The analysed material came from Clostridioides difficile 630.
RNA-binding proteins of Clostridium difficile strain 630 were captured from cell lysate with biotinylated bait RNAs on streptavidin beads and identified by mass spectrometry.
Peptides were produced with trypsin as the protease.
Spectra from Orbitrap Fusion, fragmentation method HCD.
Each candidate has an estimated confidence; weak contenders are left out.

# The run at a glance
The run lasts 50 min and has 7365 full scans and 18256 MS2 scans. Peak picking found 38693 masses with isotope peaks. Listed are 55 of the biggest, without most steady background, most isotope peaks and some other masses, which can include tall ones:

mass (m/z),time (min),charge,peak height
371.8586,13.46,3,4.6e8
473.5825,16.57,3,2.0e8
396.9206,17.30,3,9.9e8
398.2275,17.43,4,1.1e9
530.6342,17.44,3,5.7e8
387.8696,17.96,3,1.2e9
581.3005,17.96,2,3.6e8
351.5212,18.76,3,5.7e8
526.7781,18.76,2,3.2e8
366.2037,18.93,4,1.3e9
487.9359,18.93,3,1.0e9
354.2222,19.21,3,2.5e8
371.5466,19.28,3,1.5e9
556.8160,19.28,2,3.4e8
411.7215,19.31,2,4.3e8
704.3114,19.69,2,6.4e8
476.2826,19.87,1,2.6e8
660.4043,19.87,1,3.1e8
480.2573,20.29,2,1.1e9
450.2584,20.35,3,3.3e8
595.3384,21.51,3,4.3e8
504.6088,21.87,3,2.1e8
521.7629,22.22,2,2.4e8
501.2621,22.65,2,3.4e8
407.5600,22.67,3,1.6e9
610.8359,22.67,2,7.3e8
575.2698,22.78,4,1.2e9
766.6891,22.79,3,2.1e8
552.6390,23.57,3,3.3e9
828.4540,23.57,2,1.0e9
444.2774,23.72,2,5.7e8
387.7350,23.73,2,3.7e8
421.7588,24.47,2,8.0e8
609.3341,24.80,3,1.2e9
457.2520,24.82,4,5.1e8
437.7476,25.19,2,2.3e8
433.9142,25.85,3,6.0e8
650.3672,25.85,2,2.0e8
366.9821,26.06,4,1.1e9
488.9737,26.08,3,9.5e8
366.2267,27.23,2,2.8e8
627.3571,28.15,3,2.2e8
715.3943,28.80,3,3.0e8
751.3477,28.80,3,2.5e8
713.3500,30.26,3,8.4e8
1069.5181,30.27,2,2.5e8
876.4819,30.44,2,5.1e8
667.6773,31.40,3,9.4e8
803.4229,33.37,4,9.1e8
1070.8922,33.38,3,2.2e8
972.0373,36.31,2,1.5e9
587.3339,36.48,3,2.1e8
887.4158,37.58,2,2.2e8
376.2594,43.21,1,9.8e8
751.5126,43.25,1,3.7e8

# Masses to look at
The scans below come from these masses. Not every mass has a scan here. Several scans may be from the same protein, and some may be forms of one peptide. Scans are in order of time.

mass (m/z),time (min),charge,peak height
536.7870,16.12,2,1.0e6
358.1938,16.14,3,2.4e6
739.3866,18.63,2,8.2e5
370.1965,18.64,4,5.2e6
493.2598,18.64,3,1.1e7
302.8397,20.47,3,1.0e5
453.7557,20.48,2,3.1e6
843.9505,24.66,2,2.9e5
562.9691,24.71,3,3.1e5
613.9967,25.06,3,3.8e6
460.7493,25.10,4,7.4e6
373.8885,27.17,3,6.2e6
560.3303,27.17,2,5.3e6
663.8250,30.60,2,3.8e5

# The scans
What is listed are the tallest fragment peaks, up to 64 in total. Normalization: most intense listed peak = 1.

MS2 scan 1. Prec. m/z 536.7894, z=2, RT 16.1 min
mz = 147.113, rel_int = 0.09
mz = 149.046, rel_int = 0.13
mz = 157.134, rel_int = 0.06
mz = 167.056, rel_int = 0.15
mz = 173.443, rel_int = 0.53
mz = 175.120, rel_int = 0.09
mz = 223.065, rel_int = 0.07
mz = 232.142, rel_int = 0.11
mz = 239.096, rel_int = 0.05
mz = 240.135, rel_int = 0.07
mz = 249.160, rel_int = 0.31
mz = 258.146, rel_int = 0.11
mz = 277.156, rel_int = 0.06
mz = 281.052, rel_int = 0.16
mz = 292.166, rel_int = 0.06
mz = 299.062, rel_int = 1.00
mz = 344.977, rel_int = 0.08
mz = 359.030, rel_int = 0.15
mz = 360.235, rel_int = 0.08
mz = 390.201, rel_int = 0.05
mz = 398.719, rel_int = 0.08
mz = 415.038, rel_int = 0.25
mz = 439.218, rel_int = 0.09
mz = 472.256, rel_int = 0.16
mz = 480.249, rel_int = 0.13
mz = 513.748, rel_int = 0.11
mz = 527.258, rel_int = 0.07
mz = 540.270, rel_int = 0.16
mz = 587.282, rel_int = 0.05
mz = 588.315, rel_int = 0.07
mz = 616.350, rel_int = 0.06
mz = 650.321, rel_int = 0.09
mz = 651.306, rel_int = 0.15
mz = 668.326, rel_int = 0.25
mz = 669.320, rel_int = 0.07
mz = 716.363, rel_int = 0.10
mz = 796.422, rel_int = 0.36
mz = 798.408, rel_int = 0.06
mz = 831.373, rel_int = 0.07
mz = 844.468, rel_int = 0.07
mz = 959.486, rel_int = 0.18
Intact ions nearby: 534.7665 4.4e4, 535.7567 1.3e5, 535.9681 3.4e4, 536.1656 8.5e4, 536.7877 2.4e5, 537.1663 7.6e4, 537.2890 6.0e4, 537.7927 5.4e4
Suggested sequence: IYKQTYEK [98%]
Protein: DNA gyrase subunit B (gyrB, Q18C89)
Annotated peaks: 147.113 y1+ | 249.160 a2+ | 258.146 y2-H2O+ | 277.156 b2+ | 398.719 y6++ | 439.218 y3+ | 480.249 y7++ | 540.270 y4+ | 616.350 b5-H2O+ | 650.321 y5-H2O+ | 651.306 y5-NH3+ | 668.326 y5+ | 796.422 y6+ | 959.486 y7+

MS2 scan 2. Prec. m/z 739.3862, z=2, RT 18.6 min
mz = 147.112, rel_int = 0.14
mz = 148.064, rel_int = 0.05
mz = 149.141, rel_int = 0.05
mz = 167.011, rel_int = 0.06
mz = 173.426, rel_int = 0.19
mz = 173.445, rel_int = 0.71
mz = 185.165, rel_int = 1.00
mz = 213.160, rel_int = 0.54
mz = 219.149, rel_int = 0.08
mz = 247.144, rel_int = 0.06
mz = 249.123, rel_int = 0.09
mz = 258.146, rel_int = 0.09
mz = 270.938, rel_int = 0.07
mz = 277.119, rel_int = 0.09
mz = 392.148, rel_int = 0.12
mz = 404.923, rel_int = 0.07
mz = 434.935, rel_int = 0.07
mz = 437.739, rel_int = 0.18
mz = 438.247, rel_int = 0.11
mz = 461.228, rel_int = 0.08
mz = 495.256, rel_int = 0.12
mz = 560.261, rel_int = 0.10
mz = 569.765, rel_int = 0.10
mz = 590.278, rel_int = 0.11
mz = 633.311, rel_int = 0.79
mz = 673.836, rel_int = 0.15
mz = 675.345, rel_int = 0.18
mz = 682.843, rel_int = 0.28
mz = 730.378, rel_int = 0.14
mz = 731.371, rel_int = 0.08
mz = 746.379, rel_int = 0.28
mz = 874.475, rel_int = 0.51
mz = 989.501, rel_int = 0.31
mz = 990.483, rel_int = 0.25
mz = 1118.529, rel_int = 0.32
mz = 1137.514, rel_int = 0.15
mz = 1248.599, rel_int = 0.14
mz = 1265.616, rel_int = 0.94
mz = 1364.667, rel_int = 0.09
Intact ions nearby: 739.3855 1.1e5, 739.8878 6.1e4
Suggested sequence: IVFEDKREGQEK [99%]
Protein: DNA gyrase subunit B (gyrB, Q18C89)
Annotated peaks: 147.112 y1+ | 185.165 a2+ | 213.160 b2+ | 219.149 int VF-CO | 247.144 int VF | 249.123 int FE-CO | 258.146 y2-H2O+ | 277.119 int FE | 392.148 int FED | 437.739 y7++ | 495.256 y8++ | 590.278 y5+ | 633.311 y10++ | 673.836 y11-H2O++ | 682.843 y11++ | 730.378 prec-H2O++ | 746.379 y6+ | 874.475 y7+ | 989.501 y8+ | 1118.529 y9+ | 1248.599 y10-NH3+ | 1265.616 y10+ | 1364.667 y11+

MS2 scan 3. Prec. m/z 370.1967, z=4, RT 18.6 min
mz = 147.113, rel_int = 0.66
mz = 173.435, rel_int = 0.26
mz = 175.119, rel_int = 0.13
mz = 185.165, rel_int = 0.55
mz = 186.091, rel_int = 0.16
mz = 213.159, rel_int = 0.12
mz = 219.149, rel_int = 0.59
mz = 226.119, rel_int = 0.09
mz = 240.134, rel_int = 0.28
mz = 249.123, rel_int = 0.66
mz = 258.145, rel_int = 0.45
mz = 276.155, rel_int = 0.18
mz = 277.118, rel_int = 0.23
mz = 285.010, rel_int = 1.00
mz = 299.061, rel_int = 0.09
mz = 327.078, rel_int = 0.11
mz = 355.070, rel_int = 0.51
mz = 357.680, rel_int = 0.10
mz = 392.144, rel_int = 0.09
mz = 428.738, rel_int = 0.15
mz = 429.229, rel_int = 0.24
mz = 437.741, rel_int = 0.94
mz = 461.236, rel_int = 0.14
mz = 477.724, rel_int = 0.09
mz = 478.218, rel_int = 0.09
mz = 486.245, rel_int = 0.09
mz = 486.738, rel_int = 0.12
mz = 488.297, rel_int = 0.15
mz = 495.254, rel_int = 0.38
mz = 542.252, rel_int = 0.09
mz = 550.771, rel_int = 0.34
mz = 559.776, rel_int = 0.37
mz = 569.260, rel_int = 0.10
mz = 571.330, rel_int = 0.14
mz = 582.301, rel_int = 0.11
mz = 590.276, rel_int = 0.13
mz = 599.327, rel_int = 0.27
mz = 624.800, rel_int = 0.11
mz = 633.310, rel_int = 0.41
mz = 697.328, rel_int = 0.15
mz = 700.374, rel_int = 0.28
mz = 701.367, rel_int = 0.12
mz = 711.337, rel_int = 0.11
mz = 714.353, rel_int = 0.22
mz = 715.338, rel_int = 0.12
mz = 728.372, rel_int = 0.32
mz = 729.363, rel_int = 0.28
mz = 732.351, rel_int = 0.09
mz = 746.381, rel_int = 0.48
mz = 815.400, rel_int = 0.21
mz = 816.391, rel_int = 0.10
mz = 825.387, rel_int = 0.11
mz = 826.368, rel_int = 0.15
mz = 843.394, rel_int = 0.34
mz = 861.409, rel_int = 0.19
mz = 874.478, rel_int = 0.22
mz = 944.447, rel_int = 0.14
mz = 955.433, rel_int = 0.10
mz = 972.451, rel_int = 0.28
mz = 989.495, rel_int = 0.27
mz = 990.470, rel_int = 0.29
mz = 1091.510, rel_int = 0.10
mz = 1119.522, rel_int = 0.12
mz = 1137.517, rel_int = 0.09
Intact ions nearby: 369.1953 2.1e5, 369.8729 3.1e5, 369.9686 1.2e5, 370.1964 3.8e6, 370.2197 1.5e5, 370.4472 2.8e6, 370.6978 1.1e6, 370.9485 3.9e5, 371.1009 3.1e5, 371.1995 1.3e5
Same neutral mass as scan 2, in a different charge state and at about the same time. Shared peaks include scan 2's y1+, y5+, y6+, y7+, y7++, y8+, y8++ and y10++.
Suggested sequence: IVFEDKREGQEK [99%]
Protein: DNA gyrase subunit B (gyrB, Q18C89)
Annotated peaks: 147.113 y1+ | 185.165 a2+ | 213.159 b2+ | 249.123 int FE-CO | 258.145 y2-H2O+ | 276.155 y2+ | 277.118 int FE | 392.144 int FED | 428.738 y7-H2O++ | 429.229 y7-NH3++ | 437.741 y7++ | 461.236 y4+ | 486.245 y8-H2O++ | 486.738 y8-NH3++ | 495.254 y8++ | 550.771 y9-H2O++ | 559.776 y9++ | 590.276 y5+ | 624.800 y10-NH3++ | 633.310 y10++ | 728.372 y6-H2O+ | 746.381 y6+ | 874.478 y7+ | 989.495 y8+

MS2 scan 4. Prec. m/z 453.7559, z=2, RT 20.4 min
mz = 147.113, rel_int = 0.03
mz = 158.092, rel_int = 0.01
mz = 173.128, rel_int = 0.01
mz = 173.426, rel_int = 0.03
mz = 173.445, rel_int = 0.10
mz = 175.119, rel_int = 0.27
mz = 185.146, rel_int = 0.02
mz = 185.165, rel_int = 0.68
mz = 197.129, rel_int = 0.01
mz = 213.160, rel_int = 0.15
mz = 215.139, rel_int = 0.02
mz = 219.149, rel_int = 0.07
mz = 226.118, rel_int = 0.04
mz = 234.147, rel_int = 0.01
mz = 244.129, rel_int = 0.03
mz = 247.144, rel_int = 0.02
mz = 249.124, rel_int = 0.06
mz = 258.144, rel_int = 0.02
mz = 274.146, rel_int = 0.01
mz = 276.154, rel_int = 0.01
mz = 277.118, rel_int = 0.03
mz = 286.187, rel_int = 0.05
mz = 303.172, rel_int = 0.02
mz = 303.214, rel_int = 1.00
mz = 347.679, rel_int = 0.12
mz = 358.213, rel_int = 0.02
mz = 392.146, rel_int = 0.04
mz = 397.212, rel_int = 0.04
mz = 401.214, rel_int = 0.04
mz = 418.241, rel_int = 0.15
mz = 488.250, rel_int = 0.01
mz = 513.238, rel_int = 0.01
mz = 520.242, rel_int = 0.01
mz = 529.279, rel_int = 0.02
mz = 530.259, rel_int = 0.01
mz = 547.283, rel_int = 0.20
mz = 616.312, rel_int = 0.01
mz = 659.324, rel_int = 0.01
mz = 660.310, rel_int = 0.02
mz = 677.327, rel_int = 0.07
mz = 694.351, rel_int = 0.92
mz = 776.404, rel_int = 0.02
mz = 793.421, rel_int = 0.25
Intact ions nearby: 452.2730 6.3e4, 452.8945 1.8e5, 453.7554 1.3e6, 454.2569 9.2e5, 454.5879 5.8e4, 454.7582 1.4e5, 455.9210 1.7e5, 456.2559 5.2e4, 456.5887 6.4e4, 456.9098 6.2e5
Relative to scan 3, the neutral mass is about 571.26 Da lighter. Shared peaks include that scan's b2+. Moved by the same mass, divided by the ion's charge: that scan's y6+ to 175.119 (y1+ here), y7+ to 303.214 (y2+ here), y8+ to 418.241 (y3+ here), y9++ to 274.146 (y4++ here), y10++ to 347.679 (y5++ here).
Suggested sequence: IVFEDKR [99%]
Protein: DNA gyrase subunit B (gyrB, Q18C89)
Annotated peaks: 158.092 y1-NH3+ | 175.119 y1+ | 185.165 a2+ | 213.160 b2+ | 219.149 int VF-CO | 244.129 int DK | 247.144 int VF | 249.124 int FE-CO | 274.146 y4++ | 277.118 int FE | 286.187 y2-NH3+ | 303.214 y2+ | 347.679 y5++ | 392.146 int FED | 397.212 y6++ | 401.214 y3-NH3+ | 418.241 y3+ | 520.242 int FEDK | 530.259 y4-NH3+ | 547.283 y4+ | 677.327 y5-NH3+ | 694.351 y5+ | 793.421 y6+

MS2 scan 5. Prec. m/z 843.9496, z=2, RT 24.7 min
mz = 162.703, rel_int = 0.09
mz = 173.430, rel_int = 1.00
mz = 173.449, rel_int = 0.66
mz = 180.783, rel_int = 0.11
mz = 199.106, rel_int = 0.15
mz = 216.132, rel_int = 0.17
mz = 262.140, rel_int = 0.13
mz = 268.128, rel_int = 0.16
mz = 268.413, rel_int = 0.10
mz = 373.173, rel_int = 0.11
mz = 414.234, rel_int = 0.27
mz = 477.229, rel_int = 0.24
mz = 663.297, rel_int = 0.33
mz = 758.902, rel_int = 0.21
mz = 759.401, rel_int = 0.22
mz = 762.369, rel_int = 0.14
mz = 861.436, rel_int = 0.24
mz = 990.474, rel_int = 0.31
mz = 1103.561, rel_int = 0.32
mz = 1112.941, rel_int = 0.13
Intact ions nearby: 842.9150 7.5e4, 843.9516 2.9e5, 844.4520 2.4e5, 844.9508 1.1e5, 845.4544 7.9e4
Suggested sequence: GLPTSKLEVVGESQDK [99%]
Protein: DNA gyrase subunit B (gyrB, Q18C89)
Annotated peaks: 262.140 y2+ | 373.173 y3-NH3+ | 414.234 int PTSK | 477.229 y4+ | 663.297 y6+ | 758.902 y14++ | 759.401 y14++ iso1 | 762.369 y7+ | 861.436 y8+ | 990.474 y9+ | 1103.561 y10+

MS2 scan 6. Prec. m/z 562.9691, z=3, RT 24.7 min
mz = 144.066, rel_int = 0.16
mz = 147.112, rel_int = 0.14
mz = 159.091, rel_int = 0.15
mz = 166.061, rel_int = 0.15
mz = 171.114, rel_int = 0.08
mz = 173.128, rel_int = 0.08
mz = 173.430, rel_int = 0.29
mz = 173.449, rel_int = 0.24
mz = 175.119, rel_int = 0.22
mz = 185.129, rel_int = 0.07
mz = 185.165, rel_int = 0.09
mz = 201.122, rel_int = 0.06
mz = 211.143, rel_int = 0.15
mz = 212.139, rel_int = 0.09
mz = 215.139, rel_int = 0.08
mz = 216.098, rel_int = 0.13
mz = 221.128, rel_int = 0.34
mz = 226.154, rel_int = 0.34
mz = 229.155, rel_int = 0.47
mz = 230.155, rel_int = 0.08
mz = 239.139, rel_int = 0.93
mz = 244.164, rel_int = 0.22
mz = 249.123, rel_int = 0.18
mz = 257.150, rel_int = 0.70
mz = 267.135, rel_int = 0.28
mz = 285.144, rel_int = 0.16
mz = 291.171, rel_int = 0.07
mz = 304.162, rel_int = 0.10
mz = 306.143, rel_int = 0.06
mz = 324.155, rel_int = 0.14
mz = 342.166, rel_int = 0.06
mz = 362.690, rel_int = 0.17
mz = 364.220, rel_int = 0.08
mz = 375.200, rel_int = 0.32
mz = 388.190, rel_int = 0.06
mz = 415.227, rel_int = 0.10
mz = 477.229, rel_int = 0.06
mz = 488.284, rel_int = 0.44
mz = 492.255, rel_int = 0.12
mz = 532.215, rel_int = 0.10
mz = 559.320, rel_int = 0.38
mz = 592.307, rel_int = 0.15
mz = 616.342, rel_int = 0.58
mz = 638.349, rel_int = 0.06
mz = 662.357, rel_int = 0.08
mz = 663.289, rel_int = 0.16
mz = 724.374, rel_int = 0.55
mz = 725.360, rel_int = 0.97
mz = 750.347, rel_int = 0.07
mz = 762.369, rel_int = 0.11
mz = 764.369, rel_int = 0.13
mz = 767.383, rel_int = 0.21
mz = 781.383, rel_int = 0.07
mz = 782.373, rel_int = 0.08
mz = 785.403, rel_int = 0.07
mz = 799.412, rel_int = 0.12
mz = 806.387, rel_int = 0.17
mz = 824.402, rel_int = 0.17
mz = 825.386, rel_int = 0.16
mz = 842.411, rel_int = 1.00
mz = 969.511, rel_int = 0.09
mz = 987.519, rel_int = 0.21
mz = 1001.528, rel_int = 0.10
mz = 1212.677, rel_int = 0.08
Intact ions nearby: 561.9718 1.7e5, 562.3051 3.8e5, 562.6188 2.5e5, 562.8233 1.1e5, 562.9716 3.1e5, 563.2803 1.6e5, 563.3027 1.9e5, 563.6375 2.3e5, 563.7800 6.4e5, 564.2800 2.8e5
The same neutral mass as scan 5, in a different charge state and at about the same time. Recurring here: that scan's y4+, y6+ and y7+.
Suggested sequence: GLPTSKLEVVGESQDK [90%]
Protein: DNA gyrase subunit B (gyrB, Q18C89)
Annotated peaks: 147.112 y1+ | 171.114 b2+ | 477.229 y4+ | 616.342 y11++ | 663.289 y6+ | 762.369 y7+

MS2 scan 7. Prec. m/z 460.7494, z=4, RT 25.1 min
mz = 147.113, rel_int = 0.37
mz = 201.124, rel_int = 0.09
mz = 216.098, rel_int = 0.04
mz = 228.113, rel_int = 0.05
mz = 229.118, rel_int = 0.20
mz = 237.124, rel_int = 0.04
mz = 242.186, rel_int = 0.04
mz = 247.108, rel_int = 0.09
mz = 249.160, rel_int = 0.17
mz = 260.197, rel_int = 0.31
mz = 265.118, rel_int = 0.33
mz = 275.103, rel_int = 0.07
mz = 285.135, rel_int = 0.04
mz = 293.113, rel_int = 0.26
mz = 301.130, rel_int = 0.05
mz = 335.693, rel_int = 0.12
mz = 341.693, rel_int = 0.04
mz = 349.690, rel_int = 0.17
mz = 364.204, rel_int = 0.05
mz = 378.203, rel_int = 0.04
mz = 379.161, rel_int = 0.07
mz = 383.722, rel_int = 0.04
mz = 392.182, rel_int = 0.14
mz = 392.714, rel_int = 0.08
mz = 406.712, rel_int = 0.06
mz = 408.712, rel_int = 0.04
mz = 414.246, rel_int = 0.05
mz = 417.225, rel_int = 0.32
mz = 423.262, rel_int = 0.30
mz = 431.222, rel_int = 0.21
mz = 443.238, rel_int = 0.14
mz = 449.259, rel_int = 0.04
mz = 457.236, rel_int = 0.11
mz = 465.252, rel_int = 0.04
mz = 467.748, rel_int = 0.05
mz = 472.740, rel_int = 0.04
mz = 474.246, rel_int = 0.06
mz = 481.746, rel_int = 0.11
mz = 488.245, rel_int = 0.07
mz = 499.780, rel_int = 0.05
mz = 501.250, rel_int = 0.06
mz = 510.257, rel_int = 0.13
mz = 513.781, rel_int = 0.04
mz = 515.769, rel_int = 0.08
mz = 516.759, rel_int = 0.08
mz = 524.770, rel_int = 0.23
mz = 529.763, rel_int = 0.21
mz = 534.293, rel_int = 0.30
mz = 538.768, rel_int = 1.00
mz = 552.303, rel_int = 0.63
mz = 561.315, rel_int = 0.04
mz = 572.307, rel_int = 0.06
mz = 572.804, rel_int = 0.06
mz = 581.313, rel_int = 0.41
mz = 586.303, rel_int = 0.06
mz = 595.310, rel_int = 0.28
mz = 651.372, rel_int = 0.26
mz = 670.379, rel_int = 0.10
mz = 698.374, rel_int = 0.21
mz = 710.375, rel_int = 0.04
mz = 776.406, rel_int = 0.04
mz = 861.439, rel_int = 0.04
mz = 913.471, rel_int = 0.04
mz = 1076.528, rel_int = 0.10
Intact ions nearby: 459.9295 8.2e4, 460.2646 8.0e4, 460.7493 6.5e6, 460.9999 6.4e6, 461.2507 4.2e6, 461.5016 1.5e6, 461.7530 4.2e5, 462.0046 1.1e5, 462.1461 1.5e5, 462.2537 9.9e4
Suggested sequence: RKEFHYTGGLVEYIK [99%]
Protein: DNA gyrase subunit B (gyrB, Q18C89)
Annotated peaks: 147.113 y1+ | 201.124 int VE-CO | 216.098 int TGG | 229.118 int VE | 237.124 int YT-CO | 242.186 y2-H2O+ | 247.108 int YT-H2O | 260.197 y2+ | 265.118 int YT | 275.103 int EY-H2O | 285.135 int FH | 293.113 int EY | 301.130 int HY | 349.690 b5++ | 379.161 int YTGG | 392.182 int VEY | 414.246 b3+ | 423.262 y3+ | 431.222 b6++ | 472.740 b7-H2O++ | 481.746 b7++ | 501.250 b8-H2O++ | 510.257 b8++ | 529.763 b9-H2O++ | 534.293 y4-H2O+ | 538.768 b9++ | 552.303 y4+ | 561.315 b4+ | 586.303 b10-H2O++ | 595.310 b10++ | 651.372 y5+ | 670.379 a5+ | 698.374 b5+ | 861.439 b6+ | 1076.528 b9+

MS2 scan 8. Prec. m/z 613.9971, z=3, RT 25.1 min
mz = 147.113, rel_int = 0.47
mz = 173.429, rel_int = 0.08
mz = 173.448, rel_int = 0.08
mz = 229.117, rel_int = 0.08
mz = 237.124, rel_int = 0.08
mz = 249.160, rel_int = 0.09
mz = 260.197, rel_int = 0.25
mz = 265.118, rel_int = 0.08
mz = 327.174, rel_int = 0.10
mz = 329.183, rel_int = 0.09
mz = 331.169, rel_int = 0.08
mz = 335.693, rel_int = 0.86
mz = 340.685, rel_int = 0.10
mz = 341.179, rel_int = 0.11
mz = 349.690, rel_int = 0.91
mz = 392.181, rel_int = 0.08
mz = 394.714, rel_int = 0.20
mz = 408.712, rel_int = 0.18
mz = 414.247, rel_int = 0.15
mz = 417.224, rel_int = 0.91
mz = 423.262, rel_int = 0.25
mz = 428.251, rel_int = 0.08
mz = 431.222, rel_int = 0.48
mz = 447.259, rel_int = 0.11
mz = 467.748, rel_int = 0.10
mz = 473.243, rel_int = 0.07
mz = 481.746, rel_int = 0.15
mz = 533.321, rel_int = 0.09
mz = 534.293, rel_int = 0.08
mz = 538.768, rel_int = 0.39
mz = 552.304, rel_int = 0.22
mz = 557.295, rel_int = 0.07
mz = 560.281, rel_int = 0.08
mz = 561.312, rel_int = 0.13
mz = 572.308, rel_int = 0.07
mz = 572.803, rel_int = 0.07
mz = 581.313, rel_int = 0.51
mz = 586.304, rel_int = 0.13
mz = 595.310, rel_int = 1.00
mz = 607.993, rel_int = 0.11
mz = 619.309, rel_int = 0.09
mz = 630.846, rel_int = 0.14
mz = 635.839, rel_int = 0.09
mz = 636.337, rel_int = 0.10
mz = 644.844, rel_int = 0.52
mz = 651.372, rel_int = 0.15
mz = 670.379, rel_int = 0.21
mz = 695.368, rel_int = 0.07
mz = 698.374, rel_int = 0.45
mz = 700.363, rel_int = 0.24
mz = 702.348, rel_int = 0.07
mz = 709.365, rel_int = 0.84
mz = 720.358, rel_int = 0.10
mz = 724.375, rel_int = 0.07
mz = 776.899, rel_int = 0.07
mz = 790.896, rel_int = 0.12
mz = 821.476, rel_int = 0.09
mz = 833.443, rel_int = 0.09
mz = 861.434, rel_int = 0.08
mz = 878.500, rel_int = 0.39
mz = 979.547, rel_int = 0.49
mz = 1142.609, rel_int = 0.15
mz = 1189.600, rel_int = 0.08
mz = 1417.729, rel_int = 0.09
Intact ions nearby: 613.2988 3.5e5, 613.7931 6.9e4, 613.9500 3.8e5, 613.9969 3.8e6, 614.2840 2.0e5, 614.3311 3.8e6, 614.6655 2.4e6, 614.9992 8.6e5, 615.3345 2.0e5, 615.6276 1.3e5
Same neutral mass as scan 7, in a different charge state and at about the same time. Shared peaks include that scan's b7++, b9++, b10++, y1+, y2+, y3+, y4+ and y5+.
Suggested sequence: RKEFHYTGGLVEYIK [99%]
Protein: DNA gyrase subunit B (gyrB, Q18C89)
Annotated peaks: 147.113 y1+ | 229.117 int VE | 237.124 int YT-CO | 260.197 y2+ | 265.118 int YT | 329.183 int TGGL | 340.685 b5-H2O++ | 341.179 b5-NH3++ | 349.690 b5++ | 392.181 int VEY | 414.247 b3+ | 423.262 y3+ | 431.222 b6++ | 481.746 b7++ | 533.321 a4+ | 534.293 y4-H2O+ | 538.768 b9++ | 552.304 y4+ | 561.312 b4+ | 586.304 b10-H2O++ | 595.310 b10++ | 607.993 prec-H2O+++ | 635.839 b11-H2O++ | 636.337 b11-NH3++ | 644.844 b11++ | 651.372 y5+ | 670.379 a5+ | 698.374 b5+ | 700.363 b12-H2O++ | 709.365 b12++ | 790.896 b13++ | 821.476 y7+ | 833.443 y14-H2O++ | 861.434 b6+ | 878.500 y8+ | 979.547 y9+ | 1142.609 y10+ | 1417.729 b12+

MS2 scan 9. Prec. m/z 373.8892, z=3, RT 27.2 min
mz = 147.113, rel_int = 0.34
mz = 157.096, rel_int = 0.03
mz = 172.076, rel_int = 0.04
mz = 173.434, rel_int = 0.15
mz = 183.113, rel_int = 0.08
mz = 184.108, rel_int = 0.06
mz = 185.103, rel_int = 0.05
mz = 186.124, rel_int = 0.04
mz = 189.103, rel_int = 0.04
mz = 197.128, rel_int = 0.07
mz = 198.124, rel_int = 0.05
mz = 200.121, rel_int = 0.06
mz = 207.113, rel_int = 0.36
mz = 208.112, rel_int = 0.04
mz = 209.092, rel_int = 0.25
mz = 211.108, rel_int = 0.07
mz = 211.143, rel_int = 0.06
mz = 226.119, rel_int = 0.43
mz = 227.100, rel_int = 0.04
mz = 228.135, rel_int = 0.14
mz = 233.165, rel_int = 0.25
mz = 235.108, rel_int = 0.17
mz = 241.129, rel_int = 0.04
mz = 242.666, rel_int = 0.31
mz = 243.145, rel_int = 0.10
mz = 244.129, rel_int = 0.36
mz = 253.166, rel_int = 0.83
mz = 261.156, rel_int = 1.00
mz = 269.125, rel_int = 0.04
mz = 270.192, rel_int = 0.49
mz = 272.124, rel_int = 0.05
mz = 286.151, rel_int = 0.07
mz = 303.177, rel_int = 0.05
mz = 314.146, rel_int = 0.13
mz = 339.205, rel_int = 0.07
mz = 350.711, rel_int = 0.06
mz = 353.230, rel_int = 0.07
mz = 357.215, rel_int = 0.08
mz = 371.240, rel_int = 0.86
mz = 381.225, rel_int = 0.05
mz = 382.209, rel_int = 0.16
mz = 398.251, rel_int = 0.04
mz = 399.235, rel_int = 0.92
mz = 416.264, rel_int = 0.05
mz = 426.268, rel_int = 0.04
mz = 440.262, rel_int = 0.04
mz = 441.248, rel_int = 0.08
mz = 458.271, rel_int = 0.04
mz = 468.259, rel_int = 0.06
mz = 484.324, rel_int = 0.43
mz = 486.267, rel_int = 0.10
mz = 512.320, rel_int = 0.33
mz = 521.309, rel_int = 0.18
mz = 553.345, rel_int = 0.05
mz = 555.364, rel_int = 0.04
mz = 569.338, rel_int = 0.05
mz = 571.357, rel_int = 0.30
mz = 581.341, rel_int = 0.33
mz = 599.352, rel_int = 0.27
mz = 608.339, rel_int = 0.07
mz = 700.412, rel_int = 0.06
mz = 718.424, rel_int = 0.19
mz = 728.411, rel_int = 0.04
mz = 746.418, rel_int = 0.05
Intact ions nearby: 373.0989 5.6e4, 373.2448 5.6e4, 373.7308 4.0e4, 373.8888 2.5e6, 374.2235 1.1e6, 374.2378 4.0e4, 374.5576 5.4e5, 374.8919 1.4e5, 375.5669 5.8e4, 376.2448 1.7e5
Suggested sequence: LRELSFLNK [99%]
Protein: DNA gyrase subunit B (gyrB, Q18C89)
Annotated peaks: 147.113 y1+ | 200.121 b3++ | 207.113 int SF-CO | 228.135 int LN | 235.108 int SF | 243.145 y2-H2O+ | 244.129 y2-NH3+ | 253.166 b2-NH3+ | 261.156 y2+ | 270.192 b2+ | 286.151 int RE | 357.215 y3-NH3+ | 371.240 a3+ | 381.225 b3-H2O+ | 382.209 b3-NH3+ | 399.235 b3+ | 484.324 a4+ | 486.267 int RELS | 512.320 b4+ | 521.309 y4+ | 571.357 a5+ | 581.341 b5-H2O+ | 599.352 b5+ | 608.339 y5+ | 718.424 a6+ | 728.411 b6-H2O+ | 746.418 b6+

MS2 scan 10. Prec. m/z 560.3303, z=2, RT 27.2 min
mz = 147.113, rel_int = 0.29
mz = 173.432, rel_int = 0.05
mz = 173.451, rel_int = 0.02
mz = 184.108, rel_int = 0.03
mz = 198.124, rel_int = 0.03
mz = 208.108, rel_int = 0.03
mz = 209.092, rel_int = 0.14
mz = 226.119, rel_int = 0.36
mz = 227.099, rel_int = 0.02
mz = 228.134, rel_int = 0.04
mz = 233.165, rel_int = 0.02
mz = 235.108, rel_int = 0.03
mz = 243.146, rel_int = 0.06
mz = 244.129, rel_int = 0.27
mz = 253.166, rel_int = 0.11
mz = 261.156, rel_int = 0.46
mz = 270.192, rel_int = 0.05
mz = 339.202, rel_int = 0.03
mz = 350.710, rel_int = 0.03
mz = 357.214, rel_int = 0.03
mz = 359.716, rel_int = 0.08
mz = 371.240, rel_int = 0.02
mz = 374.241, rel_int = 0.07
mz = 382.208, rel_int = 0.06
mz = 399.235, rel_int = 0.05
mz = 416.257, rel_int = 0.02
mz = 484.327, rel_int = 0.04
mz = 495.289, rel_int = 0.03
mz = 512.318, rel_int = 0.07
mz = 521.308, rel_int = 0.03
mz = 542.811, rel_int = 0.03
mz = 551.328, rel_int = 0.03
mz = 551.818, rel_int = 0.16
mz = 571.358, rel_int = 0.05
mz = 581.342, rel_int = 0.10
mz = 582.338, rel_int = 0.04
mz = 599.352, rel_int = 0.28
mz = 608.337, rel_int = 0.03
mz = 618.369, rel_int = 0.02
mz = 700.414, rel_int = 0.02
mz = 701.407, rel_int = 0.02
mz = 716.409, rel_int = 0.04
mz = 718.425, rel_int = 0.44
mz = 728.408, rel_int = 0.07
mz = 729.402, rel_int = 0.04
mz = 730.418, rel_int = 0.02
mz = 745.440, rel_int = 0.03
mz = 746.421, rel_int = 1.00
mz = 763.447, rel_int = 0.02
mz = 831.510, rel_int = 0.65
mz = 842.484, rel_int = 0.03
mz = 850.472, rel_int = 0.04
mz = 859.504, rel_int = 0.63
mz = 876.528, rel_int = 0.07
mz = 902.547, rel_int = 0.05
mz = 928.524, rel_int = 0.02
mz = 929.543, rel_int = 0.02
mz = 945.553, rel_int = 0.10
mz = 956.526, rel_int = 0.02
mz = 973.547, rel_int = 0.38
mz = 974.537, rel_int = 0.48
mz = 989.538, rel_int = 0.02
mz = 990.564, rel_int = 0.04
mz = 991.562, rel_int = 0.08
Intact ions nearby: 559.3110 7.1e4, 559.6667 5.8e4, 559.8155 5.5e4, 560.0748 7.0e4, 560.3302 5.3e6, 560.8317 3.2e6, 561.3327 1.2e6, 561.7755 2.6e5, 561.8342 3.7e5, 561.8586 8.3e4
The same neutral mass as scan 9, in a different charge state and at about the same time. Recurring here: scan 9's b3+, b4+, b5+, b6+, y1+, y2+, y4+ and y5+.
Suggested sequence: LRELSFLNK [99%]
Protein: DNA gyrase subunit B (gyrB, Q18C89)
Annotated peaks: 147.113 y1+ | 228.134 int LN | 235.108 int SF | 243.146 y2-H2O+ | 244.129 y2-NH3+ | 253.166 b2-NH3+ | 261.156 y2+ | 270.192 b2+ | 357.214 y3-NH3+ | 371.240 a3+ | 374.241 y3+ | 382.208 b3-NH3+ | 399.235 b3+ | 484.327 a4+ | 495.289 b4-NH3+ | 512.318 b4+ | 521.308 y4+ | 551.328 prec-H2O++ | 551.818 prec-NH3++ | 571.358 a5+ | 581.342 b5-H2O+ | 599.352 b5+ | 608.337 y5+ | 718.425 a6+ | 728.408 b6-H2O+ | 746.421 b6+ | 831.510 a7+ | 842.484 b7-NH3+ | 850.472 y7+ | 859.504 b7+ | 945.553 a8+ | 956.526 b8-NH3+ | 973.547 b8+ | 989.538 y8-NH3+

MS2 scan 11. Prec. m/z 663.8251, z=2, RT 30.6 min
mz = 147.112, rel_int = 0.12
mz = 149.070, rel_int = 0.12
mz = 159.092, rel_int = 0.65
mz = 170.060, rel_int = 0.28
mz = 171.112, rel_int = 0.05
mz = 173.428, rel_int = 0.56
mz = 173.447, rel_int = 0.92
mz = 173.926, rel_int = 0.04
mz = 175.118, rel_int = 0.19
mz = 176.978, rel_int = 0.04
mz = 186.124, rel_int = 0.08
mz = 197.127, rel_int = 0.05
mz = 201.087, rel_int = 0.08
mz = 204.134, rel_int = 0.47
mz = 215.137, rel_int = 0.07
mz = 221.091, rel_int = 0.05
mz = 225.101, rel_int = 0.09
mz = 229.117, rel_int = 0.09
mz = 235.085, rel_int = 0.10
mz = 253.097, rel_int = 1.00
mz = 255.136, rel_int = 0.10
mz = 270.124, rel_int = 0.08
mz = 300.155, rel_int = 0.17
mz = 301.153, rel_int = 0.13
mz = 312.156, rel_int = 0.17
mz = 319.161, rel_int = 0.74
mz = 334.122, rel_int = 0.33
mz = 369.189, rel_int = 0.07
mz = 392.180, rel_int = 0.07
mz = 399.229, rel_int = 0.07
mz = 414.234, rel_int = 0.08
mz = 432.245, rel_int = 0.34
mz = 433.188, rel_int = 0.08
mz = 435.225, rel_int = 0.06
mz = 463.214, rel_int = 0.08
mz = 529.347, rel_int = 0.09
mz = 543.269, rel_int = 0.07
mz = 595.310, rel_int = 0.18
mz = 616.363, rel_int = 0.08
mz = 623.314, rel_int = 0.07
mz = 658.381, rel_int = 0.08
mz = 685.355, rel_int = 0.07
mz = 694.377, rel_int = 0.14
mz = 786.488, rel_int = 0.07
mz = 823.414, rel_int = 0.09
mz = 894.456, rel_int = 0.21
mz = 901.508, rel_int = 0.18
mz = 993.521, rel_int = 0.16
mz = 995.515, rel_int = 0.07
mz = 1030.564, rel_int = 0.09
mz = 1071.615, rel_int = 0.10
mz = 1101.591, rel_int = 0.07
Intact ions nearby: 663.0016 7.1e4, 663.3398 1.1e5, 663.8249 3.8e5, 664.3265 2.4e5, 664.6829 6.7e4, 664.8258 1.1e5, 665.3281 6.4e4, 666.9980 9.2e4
Suggested sequence: WM[Oxidation]VAEVYLN[Deamidated]GK [95%]; W[Oxidation]MVAEVYLN[Deamidated]GK [5%]
Positional isomers that this scan does not fully resolve.
Protein: DNA gyrase subunit B (gyrB, Q18C89)
Annotated peaks (best match): 147.112 y1+ | 159.092 immonium W | 186.124 y2-H2O+ | 204.134 y2+ | 270.124 b2-CH4SO+ | 300.155 int VAE | 301.153 y3-H2O+ | 319.161 y3+ | 334.122 b2+ | 369.189 b3-CH4SO+ | 392.180 int EVY | 414.234 y4-H2O+ | 432.245 y4+ | 433.188 b3+ | 595.310 y5+ | 694.377 y6+ | 823.414 y7+ | 894.456 y8+ | 993.521 y9+

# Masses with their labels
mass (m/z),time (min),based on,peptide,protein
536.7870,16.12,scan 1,IYKQTYEK,gyrB
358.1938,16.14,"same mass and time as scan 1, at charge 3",IYKQTYEK,gyrB
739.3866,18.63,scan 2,IVFEDKREGQEK,gyrB
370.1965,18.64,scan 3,IVFEDKREGQEK,gyrB
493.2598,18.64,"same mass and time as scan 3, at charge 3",IVFEDKREGQEK,gyrB
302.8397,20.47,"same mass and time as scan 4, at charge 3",IVFEDKR,gyrB
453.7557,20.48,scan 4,IVFEDKR,gyrB
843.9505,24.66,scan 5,GLPTSKLEVVGESQDK,gyrB
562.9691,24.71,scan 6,GLPTSKLEVVGESQDK,gyrB
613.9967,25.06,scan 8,RKEFHYTGGLVEYIK,gyrB
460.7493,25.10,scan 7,RKEFHYTGGLVEYIK,gyrB
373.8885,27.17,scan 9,LRELSFLNK,gyrB
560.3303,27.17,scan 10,LRELSFLNK,gyrB
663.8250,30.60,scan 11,WM[Oxidation]VAEVYLN[Deamidated]GK (site uncertain),gyrB

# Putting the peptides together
- Scans 1, 2, 3, 4, 5, 6, 7, 8, 9, 10 and 11: 7 peptides of DNA gyrase subunit B (gyrB, Q18C89). These scans cover residues 128-162, 189-197 and 201-227 of its 633 residues.